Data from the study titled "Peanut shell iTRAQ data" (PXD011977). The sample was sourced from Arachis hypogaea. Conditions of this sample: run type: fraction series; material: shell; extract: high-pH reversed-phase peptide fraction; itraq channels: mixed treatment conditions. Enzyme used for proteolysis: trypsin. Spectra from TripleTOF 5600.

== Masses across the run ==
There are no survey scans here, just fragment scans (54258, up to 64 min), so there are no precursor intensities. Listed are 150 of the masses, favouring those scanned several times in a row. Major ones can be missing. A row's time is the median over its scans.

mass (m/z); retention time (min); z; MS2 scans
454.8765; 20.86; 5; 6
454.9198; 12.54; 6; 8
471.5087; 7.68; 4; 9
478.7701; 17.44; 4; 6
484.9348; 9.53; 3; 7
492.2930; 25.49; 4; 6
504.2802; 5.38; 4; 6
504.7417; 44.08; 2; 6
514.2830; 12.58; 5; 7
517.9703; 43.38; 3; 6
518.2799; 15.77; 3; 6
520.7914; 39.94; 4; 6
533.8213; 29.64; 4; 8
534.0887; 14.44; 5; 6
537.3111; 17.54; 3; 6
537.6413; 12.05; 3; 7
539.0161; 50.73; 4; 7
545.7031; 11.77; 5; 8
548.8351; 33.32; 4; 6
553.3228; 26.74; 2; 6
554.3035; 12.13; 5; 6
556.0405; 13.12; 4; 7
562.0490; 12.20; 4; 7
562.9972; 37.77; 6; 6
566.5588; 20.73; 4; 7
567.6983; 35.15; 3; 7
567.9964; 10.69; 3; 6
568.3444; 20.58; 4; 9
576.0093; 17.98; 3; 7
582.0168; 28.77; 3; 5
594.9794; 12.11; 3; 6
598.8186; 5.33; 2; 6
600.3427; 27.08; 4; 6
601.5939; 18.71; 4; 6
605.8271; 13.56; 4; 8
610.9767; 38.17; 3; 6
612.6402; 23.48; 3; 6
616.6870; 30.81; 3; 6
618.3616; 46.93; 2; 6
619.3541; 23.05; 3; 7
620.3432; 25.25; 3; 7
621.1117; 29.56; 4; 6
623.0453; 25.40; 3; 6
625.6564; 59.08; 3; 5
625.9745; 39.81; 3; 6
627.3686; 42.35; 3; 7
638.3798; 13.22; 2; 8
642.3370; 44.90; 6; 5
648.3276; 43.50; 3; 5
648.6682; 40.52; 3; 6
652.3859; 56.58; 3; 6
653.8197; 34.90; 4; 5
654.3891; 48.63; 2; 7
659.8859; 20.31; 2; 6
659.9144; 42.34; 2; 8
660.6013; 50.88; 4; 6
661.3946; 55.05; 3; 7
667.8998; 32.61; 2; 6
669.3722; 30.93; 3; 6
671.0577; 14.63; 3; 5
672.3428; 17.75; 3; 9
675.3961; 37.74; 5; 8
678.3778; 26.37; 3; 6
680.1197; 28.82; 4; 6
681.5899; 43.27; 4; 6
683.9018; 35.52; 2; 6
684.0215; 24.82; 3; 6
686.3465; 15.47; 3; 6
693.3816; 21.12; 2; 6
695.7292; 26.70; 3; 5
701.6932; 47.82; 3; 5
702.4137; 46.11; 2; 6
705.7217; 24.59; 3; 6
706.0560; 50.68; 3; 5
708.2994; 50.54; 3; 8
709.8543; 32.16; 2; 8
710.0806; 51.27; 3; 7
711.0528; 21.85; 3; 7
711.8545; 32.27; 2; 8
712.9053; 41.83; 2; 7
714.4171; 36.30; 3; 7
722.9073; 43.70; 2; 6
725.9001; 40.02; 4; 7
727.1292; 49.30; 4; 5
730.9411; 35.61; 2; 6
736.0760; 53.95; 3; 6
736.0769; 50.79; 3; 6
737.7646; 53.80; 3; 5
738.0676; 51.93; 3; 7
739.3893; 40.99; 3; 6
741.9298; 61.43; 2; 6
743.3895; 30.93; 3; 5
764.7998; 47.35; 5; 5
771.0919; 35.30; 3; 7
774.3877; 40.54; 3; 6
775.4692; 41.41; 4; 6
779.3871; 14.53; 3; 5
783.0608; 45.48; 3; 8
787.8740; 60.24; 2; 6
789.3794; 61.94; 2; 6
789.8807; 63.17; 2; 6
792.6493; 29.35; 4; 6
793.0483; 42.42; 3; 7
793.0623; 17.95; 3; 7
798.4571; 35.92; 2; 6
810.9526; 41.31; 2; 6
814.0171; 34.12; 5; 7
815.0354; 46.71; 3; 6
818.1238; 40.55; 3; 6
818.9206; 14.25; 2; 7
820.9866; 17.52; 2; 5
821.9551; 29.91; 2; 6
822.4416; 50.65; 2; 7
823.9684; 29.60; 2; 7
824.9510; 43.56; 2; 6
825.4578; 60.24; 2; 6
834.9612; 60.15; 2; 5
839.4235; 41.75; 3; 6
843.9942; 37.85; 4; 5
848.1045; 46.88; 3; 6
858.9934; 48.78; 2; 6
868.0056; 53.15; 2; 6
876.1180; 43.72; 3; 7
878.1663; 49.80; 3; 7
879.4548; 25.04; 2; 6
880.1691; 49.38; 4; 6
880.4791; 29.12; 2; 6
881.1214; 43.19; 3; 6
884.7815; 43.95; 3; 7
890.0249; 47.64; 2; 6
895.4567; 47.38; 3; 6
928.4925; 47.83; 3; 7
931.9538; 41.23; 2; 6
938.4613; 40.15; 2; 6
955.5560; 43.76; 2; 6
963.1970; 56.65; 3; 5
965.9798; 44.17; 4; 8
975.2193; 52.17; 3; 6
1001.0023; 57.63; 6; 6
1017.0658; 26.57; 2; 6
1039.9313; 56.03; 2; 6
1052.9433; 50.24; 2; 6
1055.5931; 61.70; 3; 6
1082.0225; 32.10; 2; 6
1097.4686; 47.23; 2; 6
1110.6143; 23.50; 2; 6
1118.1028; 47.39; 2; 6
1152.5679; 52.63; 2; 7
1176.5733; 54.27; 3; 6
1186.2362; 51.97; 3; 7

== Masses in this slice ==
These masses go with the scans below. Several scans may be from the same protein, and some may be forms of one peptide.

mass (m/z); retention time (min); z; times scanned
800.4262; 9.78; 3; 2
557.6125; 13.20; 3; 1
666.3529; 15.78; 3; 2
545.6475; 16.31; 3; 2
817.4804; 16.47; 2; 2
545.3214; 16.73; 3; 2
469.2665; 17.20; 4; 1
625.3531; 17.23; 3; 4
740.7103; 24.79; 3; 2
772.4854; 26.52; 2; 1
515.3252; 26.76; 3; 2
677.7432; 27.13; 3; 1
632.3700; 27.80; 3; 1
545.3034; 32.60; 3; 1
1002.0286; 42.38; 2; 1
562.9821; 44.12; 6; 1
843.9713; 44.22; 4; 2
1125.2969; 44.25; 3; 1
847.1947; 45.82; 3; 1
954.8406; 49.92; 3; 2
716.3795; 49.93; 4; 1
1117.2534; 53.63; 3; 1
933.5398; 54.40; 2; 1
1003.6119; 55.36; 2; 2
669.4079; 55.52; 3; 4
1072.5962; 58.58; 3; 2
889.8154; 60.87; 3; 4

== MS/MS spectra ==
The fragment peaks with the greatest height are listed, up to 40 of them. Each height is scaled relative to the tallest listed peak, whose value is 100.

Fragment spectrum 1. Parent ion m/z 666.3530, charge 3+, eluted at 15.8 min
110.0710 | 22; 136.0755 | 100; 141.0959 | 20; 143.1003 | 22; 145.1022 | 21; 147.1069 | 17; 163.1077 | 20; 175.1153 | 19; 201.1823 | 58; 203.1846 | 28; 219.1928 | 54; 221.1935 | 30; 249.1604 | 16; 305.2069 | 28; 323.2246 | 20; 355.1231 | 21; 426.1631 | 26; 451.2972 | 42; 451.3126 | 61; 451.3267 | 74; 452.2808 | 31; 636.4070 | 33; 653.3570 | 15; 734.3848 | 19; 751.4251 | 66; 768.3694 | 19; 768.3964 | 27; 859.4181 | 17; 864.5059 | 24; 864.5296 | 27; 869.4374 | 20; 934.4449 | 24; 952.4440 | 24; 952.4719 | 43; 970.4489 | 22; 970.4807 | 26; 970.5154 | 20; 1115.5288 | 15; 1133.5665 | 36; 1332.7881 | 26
Fragment annotation: 136.0755 imm Y; 751.4251 y(4)+; 451.3126 y(1)+; 952.4719 b(7)-H2O+; 636.4070 y(3)+; 452.2808 b(1)+; 768.3964 b(5)+; 970.4807 b(7)+; 864.5059 y(5)+; 869.4374 b(6)+; 734.3848 y(4)-NH3+; 653.3570 b(4)+; 1115.5288 b(8)-H2O+
Proposed peptides: {"[+304.2054]-FGGSDTTYIDGQK[+304.2054]": "99%"}
Protein: CG-1 domain-containing protein (Ahy_A10g050816, A0A445BAK6)

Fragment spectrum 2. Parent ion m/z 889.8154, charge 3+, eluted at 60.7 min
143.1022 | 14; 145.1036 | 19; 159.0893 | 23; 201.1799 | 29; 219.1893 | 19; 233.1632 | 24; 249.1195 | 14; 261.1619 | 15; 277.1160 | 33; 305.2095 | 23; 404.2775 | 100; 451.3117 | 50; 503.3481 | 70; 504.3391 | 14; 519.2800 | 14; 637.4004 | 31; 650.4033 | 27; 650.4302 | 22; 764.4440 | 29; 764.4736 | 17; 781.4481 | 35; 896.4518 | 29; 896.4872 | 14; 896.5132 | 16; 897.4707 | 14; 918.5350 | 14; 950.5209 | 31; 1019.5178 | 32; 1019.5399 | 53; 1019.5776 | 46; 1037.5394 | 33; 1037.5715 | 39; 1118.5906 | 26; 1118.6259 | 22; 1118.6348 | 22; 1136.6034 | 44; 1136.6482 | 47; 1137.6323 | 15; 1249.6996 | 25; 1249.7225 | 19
Fragment annotation: 404.2775 b(1)+; 503.3481 b(2)+; 1019.5399 b(7)-H2O+; 451.3117 y(1)+; 1136.6034 b(8)+; 1037.5715 b(7)+; 781.4481 y(4)+; 277.1160 FE internal; 637.4004 y(2)+; 950.5209 b(6)+; 1249.6996 b(9)+; 159.0893 imm W; 305.2095 tag ion; 650.4302 b(3)+; 1118.6259 b(8)-H2O+; 764.4736 b(4)+; 896.4872 y(5)+
Proposed peptides: {"[+304.2054]-VVFNADSVLFEFVDGSWK[+304.2054]": "99%"}
Protein: RanBD1 domain-containing protein (Ahy_A07g037366, A0A445CIJ3)

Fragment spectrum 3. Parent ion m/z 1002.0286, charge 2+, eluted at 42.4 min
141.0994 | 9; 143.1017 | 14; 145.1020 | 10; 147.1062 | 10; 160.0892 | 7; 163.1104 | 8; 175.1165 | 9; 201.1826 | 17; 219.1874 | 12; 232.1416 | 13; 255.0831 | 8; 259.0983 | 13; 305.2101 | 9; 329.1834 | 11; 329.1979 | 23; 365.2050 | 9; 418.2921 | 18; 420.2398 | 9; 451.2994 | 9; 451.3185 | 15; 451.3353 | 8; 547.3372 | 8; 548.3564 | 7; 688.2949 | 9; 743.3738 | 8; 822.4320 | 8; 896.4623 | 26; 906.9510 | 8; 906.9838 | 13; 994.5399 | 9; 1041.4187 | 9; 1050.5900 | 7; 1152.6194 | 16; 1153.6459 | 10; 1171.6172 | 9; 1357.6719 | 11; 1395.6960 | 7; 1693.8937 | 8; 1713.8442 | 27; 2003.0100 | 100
Fragment annotation: 418.2921 b(1)+; 232.1416 y(2)+; 1357.6719 y(12)+; 688.2949 y(6)+; 175.1165 y(1)+; 305.2101 tag ion; 547.3372 b(2)+
Proposed peptides: {"[+304.2054]-LEVQVEISLPDEN[+0.9840]GR": "75%"}
Protein: Vesicle-fusing ATPase (Ahy_B03g063224, A0A444ZWR3), if the peptide is right

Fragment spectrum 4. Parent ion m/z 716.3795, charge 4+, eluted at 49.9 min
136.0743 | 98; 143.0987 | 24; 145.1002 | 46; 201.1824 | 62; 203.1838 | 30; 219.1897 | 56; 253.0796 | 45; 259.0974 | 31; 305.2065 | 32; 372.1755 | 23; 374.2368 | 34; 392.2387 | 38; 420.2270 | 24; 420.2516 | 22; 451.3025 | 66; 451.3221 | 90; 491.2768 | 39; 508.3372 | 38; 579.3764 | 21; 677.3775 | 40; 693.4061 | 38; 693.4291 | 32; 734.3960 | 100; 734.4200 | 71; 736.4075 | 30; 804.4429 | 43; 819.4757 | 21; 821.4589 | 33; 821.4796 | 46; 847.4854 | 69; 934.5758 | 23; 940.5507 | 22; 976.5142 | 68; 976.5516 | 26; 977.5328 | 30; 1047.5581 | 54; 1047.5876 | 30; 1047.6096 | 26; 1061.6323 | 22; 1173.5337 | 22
Fragment annotation: 734.3960 b(5)+; 136.0743 imm Y; 451.3221 y(1)+; 847.4854 b(6)+; 976.5142 b(7)+; 1047.5581 b(8)+; 821.4796 y(4)+; 804.4429 y(4)-NH3+; 677.3775 b(4)+; 392.2387 b(1)+; 693.4291 y(3)+; 934.5758 y(5)+; 579.3764 y(2)+
Proposed peptides: {"[+304.2054]-SVGEGLEAYSAGAMGMLLQNQK[+304.2054]": "99%"}
Protein: Subtilisin-like protease (Ahy_B04g073500, A0A444ZQJ8)

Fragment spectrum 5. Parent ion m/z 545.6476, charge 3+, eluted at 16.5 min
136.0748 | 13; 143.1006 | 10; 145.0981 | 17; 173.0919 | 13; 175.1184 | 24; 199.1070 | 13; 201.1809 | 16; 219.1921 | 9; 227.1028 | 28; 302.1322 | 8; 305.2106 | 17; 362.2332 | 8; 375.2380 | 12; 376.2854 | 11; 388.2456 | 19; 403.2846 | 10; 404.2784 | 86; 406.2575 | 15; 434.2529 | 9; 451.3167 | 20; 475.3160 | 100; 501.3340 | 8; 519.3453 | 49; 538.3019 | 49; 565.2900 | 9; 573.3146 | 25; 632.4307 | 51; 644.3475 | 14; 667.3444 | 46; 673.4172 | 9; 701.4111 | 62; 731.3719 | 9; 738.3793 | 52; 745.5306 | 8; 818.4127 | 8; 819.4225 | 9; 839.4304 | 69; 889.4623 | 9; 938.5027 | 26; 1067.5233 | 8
Fragment annotation: 632.4307 b(3)+; 519.3453 b(2)+; 573.3146 y(5)+; 175.1184 y(1)+; 305.2106 tag ion; 406.2575 b(1)+; 644.3475 y(6)+; 819.4225 y(8)+ isotope; 731.3719 y(7)+; 889.4623 y(9)+; 818.4127 y(8)+; 501.3340 b(2)-H2O+
Proposed peptides: {"[+304.2054]-TIILASSAGQVNR picked at isotope +1": "35%"}
Protein: L-ascorbate oxidase (Ahy_A08g037718, A0A445BRK8), if the peptide is right

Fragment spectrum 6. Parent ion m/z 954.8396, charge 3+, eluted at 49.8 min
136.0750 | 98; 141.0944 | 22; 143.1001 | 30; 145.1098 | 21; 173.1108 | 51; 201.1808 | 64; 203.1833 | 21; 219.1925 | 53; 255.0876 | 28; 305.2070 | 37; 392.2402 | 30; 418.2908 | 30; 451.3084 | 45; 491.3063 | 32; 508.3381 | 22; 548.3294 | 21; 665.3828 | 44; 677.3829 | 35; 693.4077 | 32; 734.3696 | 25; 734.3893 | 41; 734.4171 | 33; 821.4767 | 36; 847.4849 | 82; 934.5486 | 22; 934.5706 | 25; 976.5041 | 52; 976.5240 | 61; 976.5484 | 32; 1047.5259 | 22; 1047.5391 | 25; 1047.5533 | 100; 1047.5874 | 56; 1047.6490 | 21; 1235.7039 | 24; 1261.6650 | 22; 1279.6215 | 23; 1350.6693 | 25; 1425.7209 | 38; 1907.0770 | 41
The same neutral mass as scan 4, at another charge and at about the same time. The peaks in common include scan 4's b(1)+, b(4)+, b(5)+, b(6)+, b(7)+, b(8)+, y(4)+ and y(5)+.
Fragment annotation: 1047.5533 b(8)+; 136.0750 imm Y; 847.4849 b(6)+; 976.5240 b(7)+; 734.3893 b(5)+; 1425.7209 b(12)+; 821.4767 y(4)+; 677.3829 b(4)+; 693.4077 y(3)+; 491.3063 b(2)+; 392.2402 b(1)+; 1350.6693 b(11)-H2O+; 934.5706 y(5)+; 1235.7039 y(8)+; 548.3294 b(3)+; 1047.6490 y(6)+
Proposed peptides: {"[+304.2054]-SVGEGLEAYSAGAMGMLLQNQK[+304.2054]": "99%"}
Protein: Subtilisin-like protease (Ahy_B04g073500, A0A444ZQJ8)

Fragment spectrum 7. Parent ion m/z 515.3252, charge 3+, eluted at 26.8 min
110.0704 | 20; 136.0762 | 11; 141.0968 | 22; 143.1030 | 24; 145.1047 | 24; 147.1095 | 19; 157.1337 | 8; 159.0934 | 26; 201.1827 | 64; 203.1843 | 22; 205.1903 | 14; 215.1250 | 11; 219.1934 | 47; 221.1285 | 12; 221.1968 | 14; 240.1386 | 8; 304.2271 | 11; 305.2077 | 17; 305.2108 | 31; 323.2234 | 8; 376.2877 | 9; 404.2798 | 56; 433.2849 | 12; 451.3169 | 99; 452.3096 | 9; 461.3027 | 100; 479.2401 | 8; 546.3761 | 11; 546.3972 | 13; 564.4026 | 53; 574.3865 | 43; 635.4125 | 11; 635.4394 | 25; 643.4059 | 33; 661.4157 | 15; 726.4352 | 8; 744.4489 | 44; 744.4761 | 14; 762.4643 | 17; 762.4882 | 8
Fragment annotation: 461.3027 b(2)+; 451.3169 y(1)+; 404.2798 b(1)+; 564.4026 y(2)+; 744.4489 b(5)-H2O+; 574.3865 b(3)+; 643.4059 b(4)-H2O+; 305.2108 tag ion; 635.4394 y(3)+; 762.4643 b(5)+; 661.4157 b(4)+; 546.3972 a(3)+; 376.2877 a(1)+
Proposed peptides: {"[+304.2054]-VGLSTFALK[+304.2054]": "99%"}
Protein: RanBD1 domain-containing protein (Ahy_A07g037366, A0A445CIJ3)

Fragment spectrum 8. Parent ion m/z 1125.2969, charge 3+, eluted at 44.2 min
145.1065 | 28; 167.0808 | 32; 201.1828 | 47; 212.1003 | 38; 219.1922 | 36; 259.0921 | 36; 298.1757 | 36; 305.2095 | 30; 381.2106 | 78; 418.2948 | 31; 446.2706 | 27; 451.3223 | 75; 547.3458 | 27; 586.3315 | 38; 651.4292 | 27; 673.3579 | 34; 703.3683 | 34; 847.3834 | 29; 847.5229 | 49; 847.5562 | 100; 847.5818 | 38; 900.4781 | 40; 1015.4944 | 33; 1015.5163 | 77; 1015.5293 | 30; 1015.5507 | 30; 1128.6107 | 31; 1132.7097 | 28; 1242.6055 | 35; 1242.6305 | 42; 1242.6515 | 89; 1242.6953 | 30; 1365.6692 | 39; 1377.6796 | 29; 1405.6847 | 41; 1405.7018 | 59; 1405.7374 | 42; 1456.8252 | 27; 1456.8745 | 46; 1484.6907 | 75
Fragment annotation: 847.5562 y(5)+; 1015.5163 b(7)+; 451.3223 y(1)+; 1405.7018 b(10)+; 1456.8745 y(11)+; 1242.6305 b(9)+; 900.4781 b(6)+; 586.3315 b(3)+; 298.1757 PSI internal; 673.3579 b(4)+; 703.3683 b(10)++; 1128.6107 b(8)+; 1132.7097 y(8)+; 651.4292 y(3)+
Proposed peptides: {"[+304.2054]-GSHSINDLNYPSITLPNLGLDPVTVK[+304.2054] picked at isotope +1": "90%"}
Protein: Subtilisin-like protease (Ahy_B04g073476, A0A444ZQH8)

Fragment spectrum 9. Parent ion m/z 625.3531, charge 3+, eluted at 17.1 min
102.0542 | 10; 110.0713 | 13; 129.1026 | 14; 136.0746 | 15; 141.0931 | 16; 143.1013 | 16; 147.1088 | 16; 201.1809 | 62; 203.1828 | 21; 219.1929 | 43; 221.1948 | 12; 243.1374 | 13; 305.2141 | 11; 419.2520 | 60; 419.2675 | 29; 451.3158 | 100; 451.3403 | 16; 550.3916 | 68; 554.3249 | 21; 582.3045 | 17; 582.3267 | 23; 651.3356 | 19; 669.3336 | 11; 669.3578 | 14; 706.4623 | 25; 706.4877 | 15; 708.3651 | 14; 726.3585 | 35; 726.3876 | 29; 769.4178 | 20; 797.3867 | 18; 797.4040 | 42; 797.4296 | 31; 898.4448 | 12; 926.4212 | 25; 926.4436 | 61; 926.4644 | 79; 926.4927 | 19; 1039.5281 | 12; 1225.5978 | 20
Fragment annotation: 451.3158 y(1)+; 550.3916 y(2)+; 926.4436 b(6)+; 419.2520 b(1)+; 797.4040 b(5)+; 726.3585 b(4)+; 582.3267 b(2)+; 554.3249 a(2)+; 1225.5978 b(9)+; 651.3356 b(3)-H2O+; 136.0746 imm Y; 706.4877 y(4)+; 669.3578 b(3)+; 708.3651 b(4)-H2O+; 1039.5281 b(7)+; 102.0542 imm E
Proposed peptides: {"[+304.2054]-NYSGAELEGVVK[+304.2054]": "99%"}
Protein: Vesicle-fusing ATPase (Ahy_B03g063224, A0A444ZWR3)

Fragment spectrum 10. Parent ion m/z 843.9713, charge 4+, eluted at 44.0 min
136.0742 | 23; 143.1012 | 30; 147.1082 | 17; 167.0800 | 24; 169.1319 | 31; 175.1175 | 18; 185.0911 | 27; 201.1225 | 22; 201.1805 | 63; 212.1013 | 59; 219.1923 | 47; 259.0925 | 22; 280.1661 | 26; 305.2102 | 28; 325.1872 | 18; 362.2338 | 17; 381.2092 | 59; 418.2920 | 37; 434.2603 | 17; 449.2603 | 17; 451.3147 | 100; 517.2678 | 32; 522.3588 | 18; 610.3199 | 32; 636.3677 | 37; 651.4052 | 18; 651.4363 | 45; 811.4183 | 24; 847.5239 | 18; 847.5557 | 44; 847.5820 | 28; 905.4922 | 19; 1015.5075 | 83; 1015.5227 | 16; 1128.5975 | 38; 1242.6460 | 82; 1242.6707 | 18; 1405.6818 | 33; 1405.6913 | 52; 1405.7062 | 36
Fragment annotation: 451.3147 y(1)+; 1015.5075 b(7)+; 1242.6460 b(9)+; 651.4363 y(3)+; 847.5557 y(5)+; 1128.5975 b(8)+; 1405.7062 b(10)+; 610.3199 PNLGLD internal; 305.2102 tag ion; 136.0742 imm Y; 325.1872 LPN internal; 362.2338 b(1)+; 449.2603 b(2)+
Proposed peptides: {"[+304.2054]-GSHSINDLNYPSITLPNLGLDPVTVK[+304.2054]": "90%"}
Protein: Subtilisin-like protease (Ahy_B04g073476, A0A444ZQH8)

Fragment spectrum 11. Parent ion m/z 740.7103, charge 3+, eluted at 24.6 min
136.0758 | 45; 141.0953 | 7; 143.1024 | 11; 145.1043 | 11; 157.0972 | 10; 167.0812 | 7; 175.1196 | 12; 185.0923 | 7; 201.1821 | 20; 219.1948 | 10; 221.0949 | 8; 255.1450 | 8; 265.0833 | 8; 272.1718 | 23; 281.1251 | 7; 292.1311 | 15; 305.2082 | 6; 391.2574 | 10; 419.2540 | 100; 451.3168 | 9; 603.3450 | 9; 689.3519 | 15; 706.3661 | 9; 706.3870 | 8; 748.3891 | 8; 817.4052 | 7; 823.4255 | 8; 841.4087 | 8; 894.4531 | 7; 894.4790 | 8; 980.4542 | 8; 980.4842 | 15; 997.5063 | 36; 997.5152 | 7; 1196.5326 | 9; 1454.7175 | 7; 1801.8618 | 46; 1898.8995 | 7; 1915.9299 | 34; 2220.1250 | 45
Fragment annotation: 419.2540 b(1)+; 1801.8618 y(15)+; 2220.1250 precursor+; 136.0758 imm Y; 997.5063 y(7)+; 272.1718 y(2)+; 980.4842 y(7)-NH3+; 292.1311 YQ internal; 689.3519 y(5)-NH3+; 175.1196 y(1)+; 391.2574 a(1)+; 157.0972 PS-CO internal; 603.3450 b(3)+; 1196.5326 y(9)-NH3+; 823.4255 b(5)+; 748.3891 b(4)-H2O+; 255.1450 y(2)-NH3+; 706.3870 y(5)+; 1454.7175 y(12)+; 894.4531 b(6)+; 185.0923 PS internal; 167.0812 PS-H2O internal; 817.4052 y(6)-NH3+
Proposed peptides: {"[+304.2054]-NPSYGALTDYQFMRPR": "99%"}
Protein: Methylenetetrahydrofolate reductase (Ahy_A01g003736, A0A445ETR1)

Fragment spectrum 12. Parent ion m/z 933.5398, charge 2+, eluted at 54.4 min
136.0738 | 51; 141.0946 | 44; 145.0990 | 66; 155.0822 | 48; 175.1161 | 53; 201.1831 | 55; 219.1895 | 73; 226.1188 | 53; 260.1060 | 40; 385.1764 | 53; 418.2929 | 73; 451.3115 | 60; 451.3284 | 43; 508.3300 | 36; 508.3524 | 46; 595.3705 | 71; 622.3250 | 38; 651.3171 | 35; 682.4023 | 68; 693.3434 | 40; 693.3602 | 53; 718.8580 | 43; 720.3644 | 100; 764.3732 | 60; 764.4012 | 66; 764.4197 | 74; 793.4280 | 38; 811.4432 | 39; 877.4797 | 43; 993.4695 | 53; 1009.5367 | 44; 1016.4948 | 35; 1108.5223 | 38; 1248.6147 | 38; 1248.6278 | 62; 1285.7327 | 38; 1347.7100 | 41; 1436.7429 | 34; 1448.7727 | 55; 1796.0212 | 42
Fragment annotation: 418.2929 b(1)+; 682.4023 a(3)+; 1448.7727 y(13)+; 175.1161 y(1)+; 136.0738 imm Y; 811.4432 b(4)+; 1285.7327 y(12)+; 793.4280 b(4)-H2O+
Proposed peptides: {"[+304.2054]-LYETALVVAQEAVR": "55%"}
Protein: Carbohydrate kinase PfkB domain-containing protein (Ahy_A02g008275, A0A445EE45), if the peptide is right

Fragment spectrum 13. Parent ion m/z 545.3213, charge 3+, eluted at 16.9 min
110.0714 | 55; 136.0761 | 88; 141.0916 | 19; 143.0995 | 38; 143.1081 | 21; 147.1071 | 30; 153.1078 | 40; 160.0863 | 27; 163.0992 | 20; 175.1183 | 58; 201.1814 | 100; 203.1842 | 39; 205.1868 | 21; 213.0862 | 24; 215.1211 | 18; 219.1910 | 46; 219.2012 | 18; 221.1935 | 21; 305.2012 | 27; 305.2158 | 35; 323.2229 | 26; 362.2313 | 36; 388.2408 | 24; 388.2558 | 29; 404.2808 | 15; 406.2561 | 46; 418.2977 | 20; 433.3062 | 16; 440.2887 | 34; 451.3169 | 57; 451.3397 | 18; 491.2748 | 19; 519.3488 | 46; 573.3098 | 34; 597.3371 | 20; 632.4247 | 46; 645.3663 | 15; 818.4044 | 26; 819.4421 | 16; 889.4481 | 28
Fragment annotation: 175.1183 y(1)+; 519.3488 b(2)+; 406.2561 b(1)+; 632.4247 b(3)+; 573.3098 y(5)+; 889.4481 y(9)+; 818.4044 y(8)+
Proposed peptides: {"[+304.2054]-TIILASSAGQVNR": "99%"}
Protein: L-ascorbate oxidase (Ahy_A08g037718, A0A445BRK8)

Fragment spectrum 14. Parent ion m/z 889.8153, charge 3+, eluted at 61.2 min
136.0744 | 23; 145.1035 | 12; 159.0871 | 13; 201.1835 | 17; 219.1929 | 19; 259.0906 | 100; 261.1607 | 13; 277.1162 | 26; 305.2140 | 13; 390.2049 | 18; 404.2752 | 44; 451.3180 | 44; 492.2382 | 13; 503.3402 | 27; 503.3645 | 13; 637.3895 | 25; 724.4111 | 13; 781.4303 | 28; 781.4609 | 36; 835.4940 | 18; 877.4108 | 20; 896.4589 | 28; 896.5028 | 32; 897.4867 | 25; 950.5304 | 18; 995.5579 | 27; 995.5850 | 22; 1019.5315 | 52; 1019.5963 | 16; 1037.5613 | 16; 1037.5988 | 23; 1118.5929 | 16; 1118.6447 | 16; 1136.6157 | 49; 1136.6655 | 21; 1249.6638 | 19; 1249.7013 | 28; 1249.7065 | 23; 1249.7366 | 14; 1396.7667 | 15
The same precursor as scan 2 and at about the same time. Recurring here: that scan's b(2)+, b(6)+, b(7)+, b(8)+, b(9)+, y(1)+, y(2)+ and y(4)+.
Fragment annotation: 1019.5315 b(7)-H2O+; 1136.6157 b(8)+; 404.2752 b(1)+; 451.3180 y(1)+; 781.4609 y(4)+; 503.3402 b(2)+; 995.5579 y(6)+; 277.1162 FE internal; 637.3895 y(2)+; 1249.7065 b(9)+; 950.5304 b(6)+; 835.4940 b(5)+; 1037.5613 b(7)+; 1118.5929 b(8)-H2O+; 1396.7667 b(10)+; 261.1607 LF internal; 305.2140 tag ion
Proposed peptides: {"[+304.2054]-VVFNADSVLFEFVDGSWK[+304.2054]": "99%"}
Protein: RanBD1 domain-containing protein (Ahy_A07g037366, A0A445CIJ3)

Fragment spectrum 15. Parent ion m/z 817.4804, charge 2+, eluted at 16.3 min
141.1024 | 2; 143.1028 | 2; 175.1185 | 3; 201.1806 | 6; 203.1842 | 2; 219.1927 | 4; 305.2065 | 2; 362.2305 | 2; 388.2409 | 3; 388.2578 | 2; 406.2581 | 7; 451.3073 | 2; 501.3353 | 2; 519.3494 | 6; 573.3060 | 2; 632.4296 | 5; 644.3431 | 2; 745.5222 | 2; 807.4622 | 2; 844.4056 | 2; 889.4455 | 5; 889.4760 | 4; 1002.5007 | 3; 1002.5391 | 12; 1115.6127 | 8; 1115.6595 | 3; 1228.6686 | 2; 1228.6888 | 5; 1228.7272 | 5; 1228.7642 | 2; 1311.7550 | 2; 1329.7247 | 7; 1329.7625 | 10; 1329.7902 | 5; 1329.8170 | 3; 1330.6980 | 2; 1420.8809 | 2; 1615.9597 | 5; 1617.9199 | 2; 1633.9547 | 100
Same neutral mass as scan 13, in a different charge state. Shared peaks include that scan's b(1)+, b(2)+, b(3)+, y(1)+, y(5)+ and y(9)+.
Fragment annotation: 1633.9547 precursor+; 1002.5391 y(10)+; 1115.6127 y(11)+; 406.2581 b(1)+; 519.3494 b(2)+; 1228.6888 y(12)+; 632.4296 b(3)+; 1228.7272 b(10)-H2O+; 889.4455 y(9)+; 175.1185 y(1)+; 573.3060 y(5)+; 501.3353 b(2)-H2O+; 745.5222 b(4)+; 644.3431 y(6)+
Proposed peptides: {"[+304.2054]-TIILASSAGQVNR": "99%"}
Protein: L-ascorbate oxidase (Ahy_A08g037718, A0A445BRK8)

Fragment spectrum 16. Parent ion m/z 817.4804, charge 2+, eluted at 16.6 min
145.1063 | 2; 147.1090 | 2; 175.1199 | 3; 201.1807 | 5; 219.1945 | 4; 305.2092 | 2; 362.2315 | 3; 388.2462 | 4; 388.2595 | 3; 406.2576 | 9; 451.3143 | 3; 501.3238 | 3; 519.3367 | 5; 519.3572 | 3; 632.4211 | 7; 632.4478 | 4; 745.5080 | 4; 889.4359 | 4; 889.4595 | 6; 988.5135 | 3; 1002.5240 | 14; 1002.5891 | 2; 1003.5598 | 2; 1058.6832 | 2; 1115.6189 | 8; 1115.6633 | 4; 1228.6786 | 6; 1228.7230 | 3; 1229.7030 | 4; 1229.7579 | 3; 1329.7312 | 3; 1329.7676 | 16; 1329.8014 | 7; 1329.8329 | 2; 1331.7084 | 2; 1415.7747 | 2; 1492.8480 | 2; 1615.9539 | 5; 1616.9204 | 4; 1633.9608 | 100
The same precursor as scan 15 and at about the same time. Recurring here: scan 15's b(1)+, b(2)+, b(3)+, b(4)+, y(1)+, y(9)+, y(10)+ and y(11)+.
Fragment annotation: 1002.5240 y(10)+; 406.2576 b(1)+; 1115.6189 y(11)+; 632.4211 b(3)+; 889.4595 y(9)+; 519.3367 b(2)+; 1229.7030 b(10)-NH3+; 745.5080 b(4)+; 175.1199 y(1)+; 1228.7230 y(12)+; 501.3238 b(2)-H2O+; 305.2092 tag ion
Proposed peptides: {"[+304.2054]-TIILASSAGQVNR": "90%"}
Protein: L-ascorbate oxidase (Ahy_A08g037718, A0A445BRK8)

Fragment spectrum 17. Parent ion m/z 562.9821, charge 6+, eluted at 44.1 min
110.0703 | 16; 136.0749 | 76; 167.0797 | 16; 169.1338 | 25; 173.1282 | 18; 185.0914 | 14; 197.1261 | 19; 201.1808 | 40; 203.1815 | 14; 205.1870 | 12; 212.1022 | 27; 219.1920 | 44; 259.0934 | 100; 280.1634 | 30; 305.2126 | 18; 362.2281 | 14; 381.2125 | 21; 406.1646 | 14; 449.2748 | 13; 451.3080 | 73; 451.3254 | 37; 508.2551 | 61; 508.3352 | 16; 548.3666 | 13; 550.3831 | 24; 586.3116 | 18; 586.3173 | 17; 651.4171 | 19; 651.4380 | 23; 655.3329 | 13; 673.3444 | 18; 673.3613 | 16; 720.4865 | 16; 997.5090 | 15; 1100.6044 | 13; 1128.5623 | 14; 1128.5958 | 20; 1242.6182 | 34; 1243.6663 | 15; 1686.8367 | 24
The same neutral mass as scan 10, in a different charge state and at about the same time. The peaks in common include scan 10's b(1)+, b(8)+, b(9)+, y(1)+ and y(3)+.
Fragment annotation: 136.0749 imm Y; 508.2551 b(7)++; 451.3254 y(1)+; 1242.6182 b(9)+; 550.3831 y(2)+; 651.4380 y(3)+; 1128.5958 b(8)+; 305.2126 tag ion; 586.3173 b(3)+; 110.0703 imm H; 673.3613 b(4)+; 997.5090 b(7)-H2O+; 362.2281 b(1)+; 1100.6044 a(8)+; 449.2748 b(2)+
Proposed peptides: {"[+304.2054]-GSHSINDLNYPSITLPNLGLDPVTVK[+304.2054]": "90%"}
Protein: Subtilisin-like protease (Ahy_B04g073476, A0A444ZQH8)

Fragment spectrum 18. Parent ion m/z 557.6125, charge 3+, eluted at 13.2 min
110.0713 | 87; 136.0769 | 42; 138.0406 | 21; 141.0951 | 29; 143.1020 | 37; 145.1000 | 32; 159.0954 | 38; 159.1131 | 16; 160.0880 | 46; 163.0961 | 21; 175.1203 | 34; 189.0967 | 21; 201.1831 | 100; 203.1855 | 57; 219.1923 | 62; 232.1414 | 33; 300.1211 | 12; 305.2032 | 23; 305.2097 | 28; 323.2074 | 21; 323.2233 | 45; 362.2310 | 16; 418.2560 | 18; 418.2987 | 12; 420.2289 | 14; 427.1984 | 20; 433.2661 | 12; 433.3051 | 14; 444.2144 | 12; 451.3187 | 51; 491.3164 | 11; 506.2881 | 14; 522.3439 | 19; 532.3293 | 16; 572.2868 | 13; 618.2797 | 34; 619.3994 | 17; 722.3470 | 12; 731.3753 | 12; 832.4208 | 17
Fragment annotation: 175.1203 y(1)+; 618.2797 y(6)+; 232.1414 y(2)+; 427.1984 y(4)-NH3+; 832.4208 y(8)+; 506.2881 b(3)+; 722.3470 b(5)-H2O+; 731.3753 y(7)+; 444.2144 y(4)+
Proposed peptides: {"[+304.2054]-SGGM[+15.9949]SVTLSSPDGR": "99%"}
Protein: AT-hook motif nuclear-localized protein (Ahy_A04g018584, A0A445DE07)

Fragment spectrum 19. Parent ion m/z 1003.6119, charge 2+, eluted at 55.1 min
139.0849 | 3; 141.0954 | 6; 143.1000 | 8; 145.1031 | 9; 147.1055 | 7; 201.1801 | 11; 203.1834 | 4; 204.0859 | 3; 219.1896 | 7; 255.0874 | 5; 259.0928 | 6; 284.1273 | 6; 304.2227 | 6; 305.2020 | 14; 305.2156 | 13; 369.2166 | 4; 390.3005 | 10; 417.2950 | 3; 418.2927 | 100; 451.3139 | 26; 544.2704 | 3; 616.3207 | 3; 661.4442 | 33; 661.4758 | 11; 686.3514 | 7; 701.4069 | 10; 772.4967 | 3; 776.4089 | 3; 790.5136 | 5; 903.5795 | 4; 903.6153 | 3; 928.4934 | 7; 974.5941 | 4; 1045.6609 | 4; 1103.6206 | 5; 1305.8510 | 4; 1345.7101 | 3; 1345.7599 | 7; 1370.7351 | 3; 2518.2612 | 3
Fragment annotation: 418.2927 b(1)+; 661.4442 y(3)+; 451.3139 y(1)+; 701.4069 b(4)+; 390.3005 a(1)+; 1345.7599 b(10)+; 1103.6206 b(8)+; 1045.6609 y(7)+; 974.5941 y(6)+; 903.5795 y(5)+; 544.2704 PADIF internal; 772.4967 y(4)-H2O+
Proposed peptides: {"[+304.2054]-IPADIFAALEPIK[+304.2054]": "99%"}
Protein: Methylenetetrahydrofolate reductase (Ahy_A01g003736, A0A445ETR1)

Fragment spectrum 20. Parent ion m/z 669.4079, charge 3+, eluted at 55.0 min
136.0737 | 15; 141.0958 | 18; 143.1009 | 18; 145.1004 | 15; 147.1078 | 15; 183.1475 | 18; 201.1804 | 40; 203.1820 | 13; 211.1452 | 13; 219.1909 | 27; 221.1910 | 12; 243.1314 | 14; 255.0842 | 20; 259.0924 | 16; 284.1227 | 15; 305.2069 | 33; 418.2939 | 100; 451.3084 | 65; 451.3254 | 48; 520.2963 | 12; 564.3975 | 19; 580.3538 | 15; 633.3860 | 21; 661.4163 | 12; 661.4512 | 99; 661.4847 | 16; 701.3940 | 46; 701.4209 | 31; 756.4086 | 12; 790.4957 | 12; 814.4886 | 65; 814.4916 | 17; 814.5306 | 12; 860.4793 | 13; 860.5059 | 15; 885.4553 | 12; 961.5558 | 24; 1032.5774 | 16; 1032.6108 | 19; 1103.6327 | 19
Same neutral mass as scan 19, at another charge and at about the same time. The peaks in common include scan 19's b(1)+, b(4)+, b(8)+, y(1)+ and y(3)+.
Fragment annotation: 418.2939 b(1)+; 661.4512 y(3)+; 451.3084 y(1)+; 701.4209 b(4)+; 961.5558 b(6)+; 1032.6108 b(7)+; 564.3975 y(2)+; 1103.6327 b(8)+; 814.4916 b(5)+; 284.1227 PAD internal; 790.4957 y(4)+
Proposed peptides: {"[+304.2054]-IPADIFAALEPIK[+304.2054]": "99%"}
Protein: Methylenetetrahydrofolate reductase (Ahy_A01g003736, A0A445ETR1)

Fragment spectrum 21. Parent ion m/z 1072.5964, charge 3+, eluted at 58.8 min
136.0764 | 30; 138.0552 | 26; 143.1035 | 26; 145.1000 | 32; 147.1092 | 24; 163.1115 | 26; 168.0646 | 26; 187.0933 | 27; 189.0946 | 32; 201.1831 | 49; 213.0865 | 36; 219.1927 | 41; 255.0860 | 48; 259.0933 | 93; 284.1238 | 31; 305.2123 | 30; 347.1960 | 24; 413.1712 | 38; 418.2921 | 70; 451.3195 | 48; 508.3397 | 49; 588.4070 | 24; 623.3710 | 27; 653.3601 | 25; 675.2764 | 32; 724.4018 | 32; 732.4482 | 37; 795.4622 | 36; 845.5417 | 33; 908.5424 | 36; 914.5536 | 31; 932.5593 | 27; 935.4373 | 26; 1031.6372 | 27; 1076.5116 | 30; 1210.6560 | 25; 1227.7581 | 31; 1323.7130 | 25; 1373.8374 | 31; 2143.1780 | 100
Fragment annotation: 418.2921 b(1)+; 508.3397 y(2)+; 451.3195 y(1)+; 732.4482 b(5)+; 795.4622 y(5)+; 908.5424 y(6)+; 845.5417 b(6)+; 724.4018 y(4)+; 914.5536 b(7)-H2O+; 1227.7581 b(10)-H2O+; 1373.8374 b(11)+; 305.2123 tag ion; 623.3710 y(3)+; 932.5593 b(7)+; 1031.6372 b(8)+; 588.4070 b(3)+
Proposed peptides: {"[+304.2054]-IIGGSLSVTLQPDEAFDFILATDGK[+304.2054]": "99%"}
Protein: Subtilisin-like protease (Ahy_B04g073476, A0A444ZQH8)

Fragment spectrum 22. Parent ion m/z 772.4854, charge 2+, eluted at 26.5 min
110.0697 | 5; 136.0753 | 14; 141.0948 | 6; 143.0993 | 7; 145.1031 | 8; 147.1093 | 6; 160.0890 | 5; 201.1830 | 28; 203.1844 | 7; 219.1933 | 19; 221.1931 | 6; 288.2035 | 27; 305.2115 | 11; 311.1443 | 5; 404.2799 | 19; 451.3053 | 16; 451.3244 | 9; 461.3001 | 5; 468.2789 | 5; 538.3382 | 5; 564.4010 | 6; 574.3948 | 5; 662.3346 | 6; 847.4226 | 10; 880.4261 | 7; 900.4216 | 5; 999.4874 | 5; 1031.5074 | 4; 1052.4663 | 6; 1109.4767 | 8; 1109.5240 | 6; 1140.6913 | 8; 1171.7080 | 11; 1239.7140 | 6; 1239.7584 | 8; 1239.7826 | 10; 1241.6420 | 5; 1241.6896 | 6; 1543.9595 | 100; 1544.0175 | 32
Same neutral mass as scan 7, at another charge and at about the same time. The peaks in common include scan 7's b(1)+, b(2)+, y(1)+ and y(2)+.
Fragment annotation: 1543.9595 precursor+; 404.2799 b(1)+; 305.2115 tag ion; 451.3244 y(1)+; 1140.6913 y(8)+; 564.4010 y(2)+; 461.3001 b(2)+
Proposed peptides: {"[+304.2054]-VGLSTFALK[+304.2054]": "90%"}
Protein: RanBD1 domain-containing protein (Ahy_A07g037366, A0A445CIJ3)

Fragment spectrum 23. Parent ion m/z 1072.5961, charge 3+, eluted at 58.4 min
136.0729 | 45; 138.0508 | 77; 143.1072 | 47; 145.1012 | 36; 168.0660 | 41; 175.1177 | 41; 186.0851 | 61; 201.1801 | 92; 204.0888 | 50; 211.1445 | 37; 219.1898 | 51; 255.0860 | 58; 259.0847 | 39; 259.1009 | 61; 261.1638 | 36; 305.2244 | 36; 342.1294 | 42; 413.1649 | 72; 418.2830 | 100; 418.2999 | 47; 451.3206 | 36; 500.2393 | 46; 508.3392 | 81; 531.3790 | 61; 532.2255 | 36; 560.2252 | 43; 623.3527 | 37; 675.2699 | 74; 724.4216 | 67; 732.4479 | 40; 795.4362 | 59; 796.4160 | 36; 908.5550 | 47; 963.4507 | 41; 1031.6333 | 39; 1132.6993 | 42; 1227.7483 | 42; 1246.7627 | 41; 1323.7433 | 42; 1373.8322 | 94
Same precursor as scan 21 and at about the same time. The peaks in common include scan 21's b(1)+, b(5)+, b(8)+, b(11)+, y(1)+ and y(2)+.
Fragment annotation: 1373.8322 b(11)+; 508.3392 y(2)+; 413.1649 PDEA internal; 724.4216 y(4)+; 531.3790 b(2)+; 795.4362 y(5)+; 418.2999 b(1)+; 1227.7483 b(10)-H2O+; 1132.6993 b(9)+; 342.1294 PDE internal; 732.4479 b(5)+; 1031.6333 b(8)+; 451.3206 y(1)+
Proposed peptides: {"[+304.2054]-IIGGSLSVTLQPDEAFDFILATDGK[+304.2054]": "90%"}
Protein: Subtilisin-like protease (Ahy_B04g073476, A0A444ZQH8)

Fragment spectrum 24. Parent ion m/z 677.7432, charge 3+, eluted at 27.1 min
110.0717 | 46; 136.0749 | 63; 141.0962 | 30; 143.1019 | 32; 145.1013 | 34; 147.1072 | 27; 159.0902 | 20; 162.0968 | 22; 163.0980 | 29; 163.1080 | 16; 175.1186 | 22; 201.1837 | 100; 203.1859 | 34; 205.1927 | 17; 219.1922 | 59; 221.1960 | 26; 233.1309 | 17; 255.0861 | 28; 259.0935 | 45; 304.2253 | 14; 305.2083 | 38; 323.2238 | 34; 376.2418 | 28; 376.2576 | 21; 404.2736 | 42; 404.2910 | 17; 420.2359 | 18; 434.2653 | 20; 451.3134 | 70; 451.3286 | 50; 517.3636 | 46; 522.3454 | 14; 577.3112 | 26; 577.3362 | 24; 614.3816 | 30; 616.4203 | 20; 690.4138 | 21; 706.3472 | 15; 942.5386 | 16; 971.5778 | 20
Fragment annotation: 451.3134 y(1)+; 136.0749 imm Y; 517.3636 b(2)+; 404.2736 b(1)+; 305.2083 tag ion; 614.3816 y(2)+; 971.5778 b(7)-H2O+; 616.4203 b(3)+; 942.5386 y(5)+
Proposed peptides: {"[+304.2054]-VIVQASSVSQLYK[+304.2054] picked at isotope +1": "75%"}
Protein: Subtilisin-like protease (Ahy_B04g073500, A0A444ZQJ8), if the peptide is right

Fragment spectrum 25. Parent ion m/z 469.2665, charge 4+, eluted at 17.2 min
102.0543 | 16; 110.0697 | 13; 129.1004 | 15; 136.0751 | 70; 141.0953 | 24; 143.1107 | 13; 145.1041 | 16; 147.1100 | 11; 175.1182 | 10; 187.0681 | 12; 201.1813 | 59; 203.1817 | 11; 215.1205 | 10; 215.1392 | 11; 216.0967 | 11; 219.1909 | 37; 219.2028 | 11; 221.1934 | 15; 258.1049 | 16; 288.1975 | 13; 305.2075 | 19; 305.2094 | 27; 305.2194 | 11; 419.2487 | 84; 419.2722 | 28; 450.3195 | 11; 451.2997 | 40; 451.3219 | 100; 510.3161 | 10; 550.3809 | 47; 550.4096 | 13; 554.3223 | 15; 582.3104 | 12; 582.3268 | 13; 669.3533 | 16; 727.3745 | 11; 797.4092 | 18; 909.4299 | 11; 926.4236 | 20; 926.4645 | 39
Same neutral mass as scan 9, in a different charge state and at about the same time. The peaks in common include that scan's b(1)+, b(2)+, b(3)+, b(5)+, b(6)+, y(1)+ and y(2)+.
Fragment annotation: 451.3219 y(1)+; 419.2487 b(1)+; 136.0751 imm Y; 550.3809 y(2)+; 926.4645 b(6)+; 797.4092 b(5)+; 102.0543 imm E; 669.3533 b(3)+; 554.3223 a(2)+; 582.3268 b(2)+; 216.0967 SGA internal; 909.4299 b(6)-NH3+
Proposed peptides: {"[+304.2054]-NYSGAELEGVVK[+304.2054]": "99%"}
Protein: Vesicle-fusing ATPase (Ahy_B03g063224, A0A444ZWR3)

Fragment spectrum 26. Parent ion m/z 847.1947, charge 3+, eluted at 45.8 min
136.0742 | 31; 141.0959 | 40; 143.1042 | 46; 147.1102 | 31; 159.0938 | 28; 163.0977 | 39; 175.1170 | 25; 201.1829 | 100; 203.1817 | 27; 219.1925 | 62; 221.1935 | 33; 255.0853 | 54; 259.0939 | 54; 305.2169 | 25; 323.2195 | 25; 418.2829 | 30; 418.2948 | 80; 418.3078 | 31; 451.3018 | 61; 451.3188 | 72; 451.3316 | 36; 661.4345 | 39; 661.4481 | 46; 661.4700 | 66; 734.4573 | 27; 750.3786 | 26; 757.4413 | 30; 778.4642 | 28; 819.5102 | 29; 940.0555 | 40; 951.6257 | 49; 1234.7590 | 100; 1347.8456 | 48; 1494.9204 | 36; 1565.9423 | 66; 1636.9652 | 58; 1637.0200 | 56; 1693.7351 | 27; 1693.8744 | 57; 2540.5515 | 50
Relative to scan 19, the neutral mass is about 533.35 Da heavier. Recurring here: scan 19's y(1)+ and y(3)+. Shifted by that mass: scan 19's b(1)+ to 951.6257 (b(3)+ here), b(4)+ to 1234.7590 (b(6)+ here), b(8)+ to 1636.9652 (b(10)+ here).
Fragment annotation: 1234.7590 b(6)+; 451.3188 y(1)+; 1565.9423 b(9)+; 1636.9652 b(10)+; 951.6257 b(3)+; 1347.8456 b(7)+; 661.4481 y(3)+; 940.0555 b(12)++; 1494.9204 b(8)+
Proposed peptides: {"[+304.2054]-TK[+304.2054]IPADIFAALEPIK[+304.2054]": "99%"}
Protein: Methylenetetrahydrofolate reductase (Ahy_A01g003736, A0A445ETR1)

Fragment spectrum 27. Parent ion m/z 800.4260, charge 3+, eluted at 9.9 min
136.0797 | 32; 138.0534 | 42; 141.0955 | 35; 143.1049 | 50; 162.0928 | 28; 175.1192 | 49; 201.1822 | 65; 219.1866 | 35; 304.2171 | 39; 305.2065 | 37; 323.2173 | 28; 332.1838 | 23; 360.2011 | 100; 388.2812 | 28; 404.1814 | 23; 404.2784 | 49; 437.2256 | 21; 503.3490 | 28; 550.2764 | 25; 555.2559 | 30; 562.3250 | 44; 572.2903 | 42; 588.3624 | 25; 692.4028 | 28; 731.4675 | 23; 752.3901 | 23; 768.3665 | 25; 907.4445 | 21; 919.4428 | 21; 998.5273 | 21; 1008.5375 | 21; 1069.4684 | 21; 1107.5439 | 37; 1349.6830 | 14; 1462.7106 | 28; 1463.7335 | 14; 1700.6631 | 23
Fragment annotation: none
Proposed peptides: unassigned

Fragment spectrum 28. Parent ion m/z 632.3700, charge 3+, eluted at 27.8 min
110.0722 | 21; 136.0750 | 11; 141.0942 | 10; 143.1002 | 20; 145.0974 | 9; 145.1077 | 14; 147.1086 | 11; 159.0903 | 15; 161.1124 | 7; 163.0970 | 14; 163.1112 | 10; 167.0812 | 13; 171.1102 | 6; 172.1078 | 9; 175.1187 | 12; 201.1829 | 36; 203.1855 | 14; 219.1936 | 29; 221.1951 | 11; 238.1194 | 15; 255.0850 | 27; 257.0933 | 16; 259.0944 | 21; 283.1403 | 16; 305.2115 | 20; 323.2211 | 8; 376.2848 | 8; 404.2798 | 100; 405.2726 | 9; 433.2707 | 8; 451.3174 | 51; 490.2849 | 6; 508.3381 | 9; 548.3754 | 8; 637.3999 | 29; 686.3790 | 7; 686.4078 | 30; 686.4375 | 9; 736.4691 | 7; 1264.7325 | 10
Fragment annotation: 404.2798 b(1)+; 451.3174 y(1)+; 686.4078 b(4)+; 637.3999 y(2)+; 305.2115 tag ion; 283.1403 PGQ internal; 159.0903 imm W; 376.2848 a(1)+; 736.4691 y(3)+
Proposed peptides: {"[+304.2054]-VPGQPSAFAVWK[+304.2054]": "90%"}
Protein: Histone-lysine N-methyltransferase (Ahy_A10g047058, A0A445B1D4)

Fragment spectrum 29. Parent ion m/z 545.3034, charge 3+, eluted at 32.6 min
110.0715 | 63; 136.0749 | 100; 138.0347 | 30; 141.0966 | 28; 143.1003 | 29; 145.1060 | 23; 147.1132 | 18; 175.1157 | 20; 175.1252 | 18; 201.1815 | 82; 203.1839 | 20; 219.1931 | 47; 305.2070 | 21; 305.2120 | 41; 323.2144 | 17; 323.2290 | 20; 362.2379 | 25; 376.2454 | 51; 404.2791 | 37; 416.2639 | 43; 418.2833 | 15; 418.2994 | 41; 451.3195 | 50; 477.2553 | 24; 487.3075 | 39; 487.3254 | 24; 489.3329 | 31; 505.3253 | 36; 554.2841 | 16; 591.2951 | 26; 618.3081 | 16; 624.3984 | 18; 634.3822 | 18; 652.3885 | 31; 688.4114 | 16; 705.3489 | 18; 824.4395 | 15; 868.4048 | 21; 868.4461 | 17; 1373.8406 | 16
Fragment annotation: 136.0749 imm Y; 416.2639 y(3)+; 305.2120 tag ion; 418.2994 b(1)+; 505.3253 b(2)+; 652.3885 b(3)+; 487.3254 b(2)-H2O+; 868.4048 y(7)+; 175.1157 y(1)+; 634.3822 b(3)-H2O+; 624.3984 a(3)+; 705.3489 y(6)+; 618.3081 y(5)+
Proposed peptides: {"[+304.2054]-ISFIYSSDLQR picked at isotope +1": "99%"}
Protein: Phosphoglycerate mutase-like protein (Ahy_B01g052657, A0A445AQ26)

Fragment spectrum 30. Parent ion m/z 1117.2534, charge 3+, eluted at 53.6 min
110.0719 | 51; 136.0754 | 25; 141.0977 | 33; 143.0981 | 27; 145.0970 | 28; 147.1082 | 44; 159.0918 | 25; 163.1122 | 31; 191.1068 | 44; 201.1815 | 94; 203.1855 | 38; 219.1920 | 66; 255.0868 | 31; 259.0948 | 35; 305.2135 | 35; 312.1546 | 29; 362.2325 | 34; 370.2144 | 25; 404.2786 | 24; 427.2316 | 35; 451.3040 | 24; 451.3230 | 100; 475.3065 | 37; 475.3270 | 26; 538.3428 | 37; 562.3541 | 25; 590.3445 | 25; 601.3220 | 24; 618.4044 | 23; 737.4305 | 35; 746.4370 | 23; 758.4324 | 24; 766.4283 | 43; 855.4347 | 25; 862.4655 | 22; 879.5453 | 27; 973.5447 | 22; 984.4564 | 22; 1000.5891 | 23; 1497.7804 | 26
Fragment annotation: 451.3230 y(1)+; 110.0719 imm H; 766.4283 b(5)+; 305.2135 tag ion; 362.2325 b(1)+; 879.5453 b(6)+; 475.3270 b(2)+; 562.3541 b(3)+; 136.0754 imm Y; 973.5447 b(16)++
Proposed peptides: {"[+304.2054]-GISGFLGESLLTSHLESLTMDDQYK[+304.2054]": "90%"}
Protein: CG-1 domain-containing protein (Ahy_A10g050816, A0A445BAK6)

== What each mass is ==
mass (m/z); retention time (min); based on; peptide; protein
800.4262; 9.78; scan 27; unassigned; -
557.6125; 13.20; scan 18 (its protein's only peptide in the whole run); [+304.2054]-SGGM[+15.9949]SVTLSSPDGR; AT-hook motif nuclear-localized protein (A0A445DE07) (rests on one peptide)
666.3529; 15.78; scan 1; [+304.2054]-FGGSDTTYIDGQK[+304.2054]; CG-1 domain-containing protein (A0A445BAK6)
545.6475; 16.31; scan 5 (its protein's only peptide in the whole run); [+304.2054]-TIILASSAGQVNR picked at isotope +1 (only a guess); L-ascorbate oxidase (A0A445BRK8), if the peptide is right (rests on one peptide)
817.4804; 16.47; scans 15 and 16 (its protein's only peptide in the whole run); [+304.2054]-TIILASSAGQVNR; L-ascorbate oxidase (A0A445BRK8) (rests on one peptide)
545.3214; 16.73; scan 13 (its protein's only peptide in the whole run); [+304.2054]-TIILASSAGQVNR; L-ascorbate oxidase (A0A445BRK8) (rests on one peptide)
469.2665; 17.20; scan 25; [+304.2054]-NYSGAELEGVVK[+304.2054]; Vesicle-fusing ATPase (A0A444ZWR3)
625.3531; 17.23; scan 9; [+304.2054]-NYSGAELEGVVK[+304.2054]; Vesicle-fusing ATPase (A0A444ZWR3)
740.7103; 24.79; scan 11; [+304.2054]-NPSYGALTDYQFMRPR; Methylenetetrahydrofolate reductase (A0A445ETR1)
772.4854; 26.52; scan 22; [+304.2054]-VGLSTFALK[+304.2054]; RanBD1 domain-containing protein (A0A445CIJ3)
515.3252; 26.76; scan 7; [+304.2054]-VGLSTFALK[+304.2054]; RanBD1 domain-containing protein (A0A445CIJ3)
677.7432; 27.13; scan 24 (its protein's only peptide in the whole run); [+304.2054]-VIVQASSVSQLYK[+304.2054] picked at isotope +1 (uncertain); Subtilisin-like protease (A0A444ZQJ8), if the peptide is right (rests on one peptide)
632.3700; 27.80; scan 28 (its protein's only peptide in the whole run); [+304.2054]-VPGQPSAFAVWK[+304.2054]; Histone-lysine N-methyltransferase (A0A445B1D4) (rests on one peptide)
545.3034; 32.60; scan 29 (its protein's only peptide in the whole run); [+304.2054]-ISFIYSSDLQR picked at isotope +1; Phosphoglycerate mutase-like protein (A0A445AQ26) (rests on one peptide)
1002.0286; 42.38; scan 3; [+304.2054]-LEVQVEISLPDEN[+0.9840]GR (uncertain); Vesicle-fusing ATPase (A0A444ZWR3), if the peptide is right
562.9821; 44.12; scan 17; [+304.2054]-GSHSINDLNYPSITLPNLGLDPVTVK[+304.2054]; Subtilisin-like protease (A0A444ZQH8)
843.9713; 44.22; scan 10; [+304.2054]-GSHSINDLNYPSITLPNLGLDPVTVK[+304.2054]; Subtilisin-like protease (A0A444ZQH8)
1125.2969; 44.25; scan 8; [+304.2054]-GSHSINDLNYPSITLPNLGLDPVTVK[+304.2054] picked at isotope +1; Subtilisin-like protease (A0A444ZQH8)
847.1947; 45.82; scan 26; [+304.2054]-TK[+304.2054]IPADIFAALEPIK[+304.2054]; Methylenetetrahydrofolate reductase (A0A445ETR1)
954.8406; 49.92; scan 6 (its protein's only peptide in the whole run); [+304.2054]-SVGEGLEAYSAGAMGMLLQNQK[+304.2054]; Subtilisin-like protease (A0A444ZQJ8) (rests on one peptide)
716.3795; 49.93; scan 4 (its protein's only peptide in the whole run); [+304.2054]-SVGEGLEAYSAGAMGMLLQNQK[+304.2054]; Subtilisin-like protease (A0A444ZQJ8) (rests on one peptide)
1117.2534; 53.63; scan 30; [+304.2054]-GISGFLGESLLTSHLESLTMDDQYK[+304.2054]; CG-1 domain-containing protein (A0A445BAK6)
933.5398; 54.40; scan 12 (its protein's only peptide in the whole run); [+304.2054]-LYETALVVAQEAVR (uncertain); Carbohydrate kinase PfkB domain-containing protein (A0A445EE45), if the peptide is right (rests on one peptide)
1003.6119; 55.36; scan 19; [+304.2054]-IPADIFAALEPIK[+304.2054]; Methylenetetrahydrofolate reductase (A0A445ETR1)
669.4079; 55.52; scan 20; [+304.2054]-IPADIFAALEPIK[+304.2054]; Methylenetetrahydrofolate reductase (A0A445ETR1)
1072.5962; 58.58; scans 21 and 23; [+304.2054]-IIGGSLSVTLQPDEAFDFILATDGK[+304.2054]; Subtilisin-like protease (A0A444ZQH8)
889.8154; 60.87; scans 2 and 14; [+304.2054]-VVFNADSVLFEFVDGSWK[+304.2054]; RanBD1 domain-containing protein (A0A445CIJ3)

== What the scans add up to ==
- Scans 1 and 30: 2 peptides of CG-1 domain-containing protein (Ahy_A10g050816, A0A445BAK6). These scans cover residues 269-281 and 800-824 of its 1099 residues.
- Scans 2, 7, 14 and 22: 2 peptides of RanBD1 domain-containing protein (Ahy_A07g037366, A0A445CIJ3). These scans cover residues 316-333 and 396-404 of its 447 residues.
- Scans 8, 10, 17, 21 and 23: 2 peptides of Subtilisin-like protease (Ahy_B04g073476, A0A444ZQH8). These scans cover residues 369-393 and 693-718 of its 798 residues.
- Scans 11, 19, 20 and 26: 3 peptides of Methylenetetrahydrofolate reductase (Ahy_A01g003736, A0A445ETR1). These scans cover residues 241-255 and 361-376 of its 596 residues.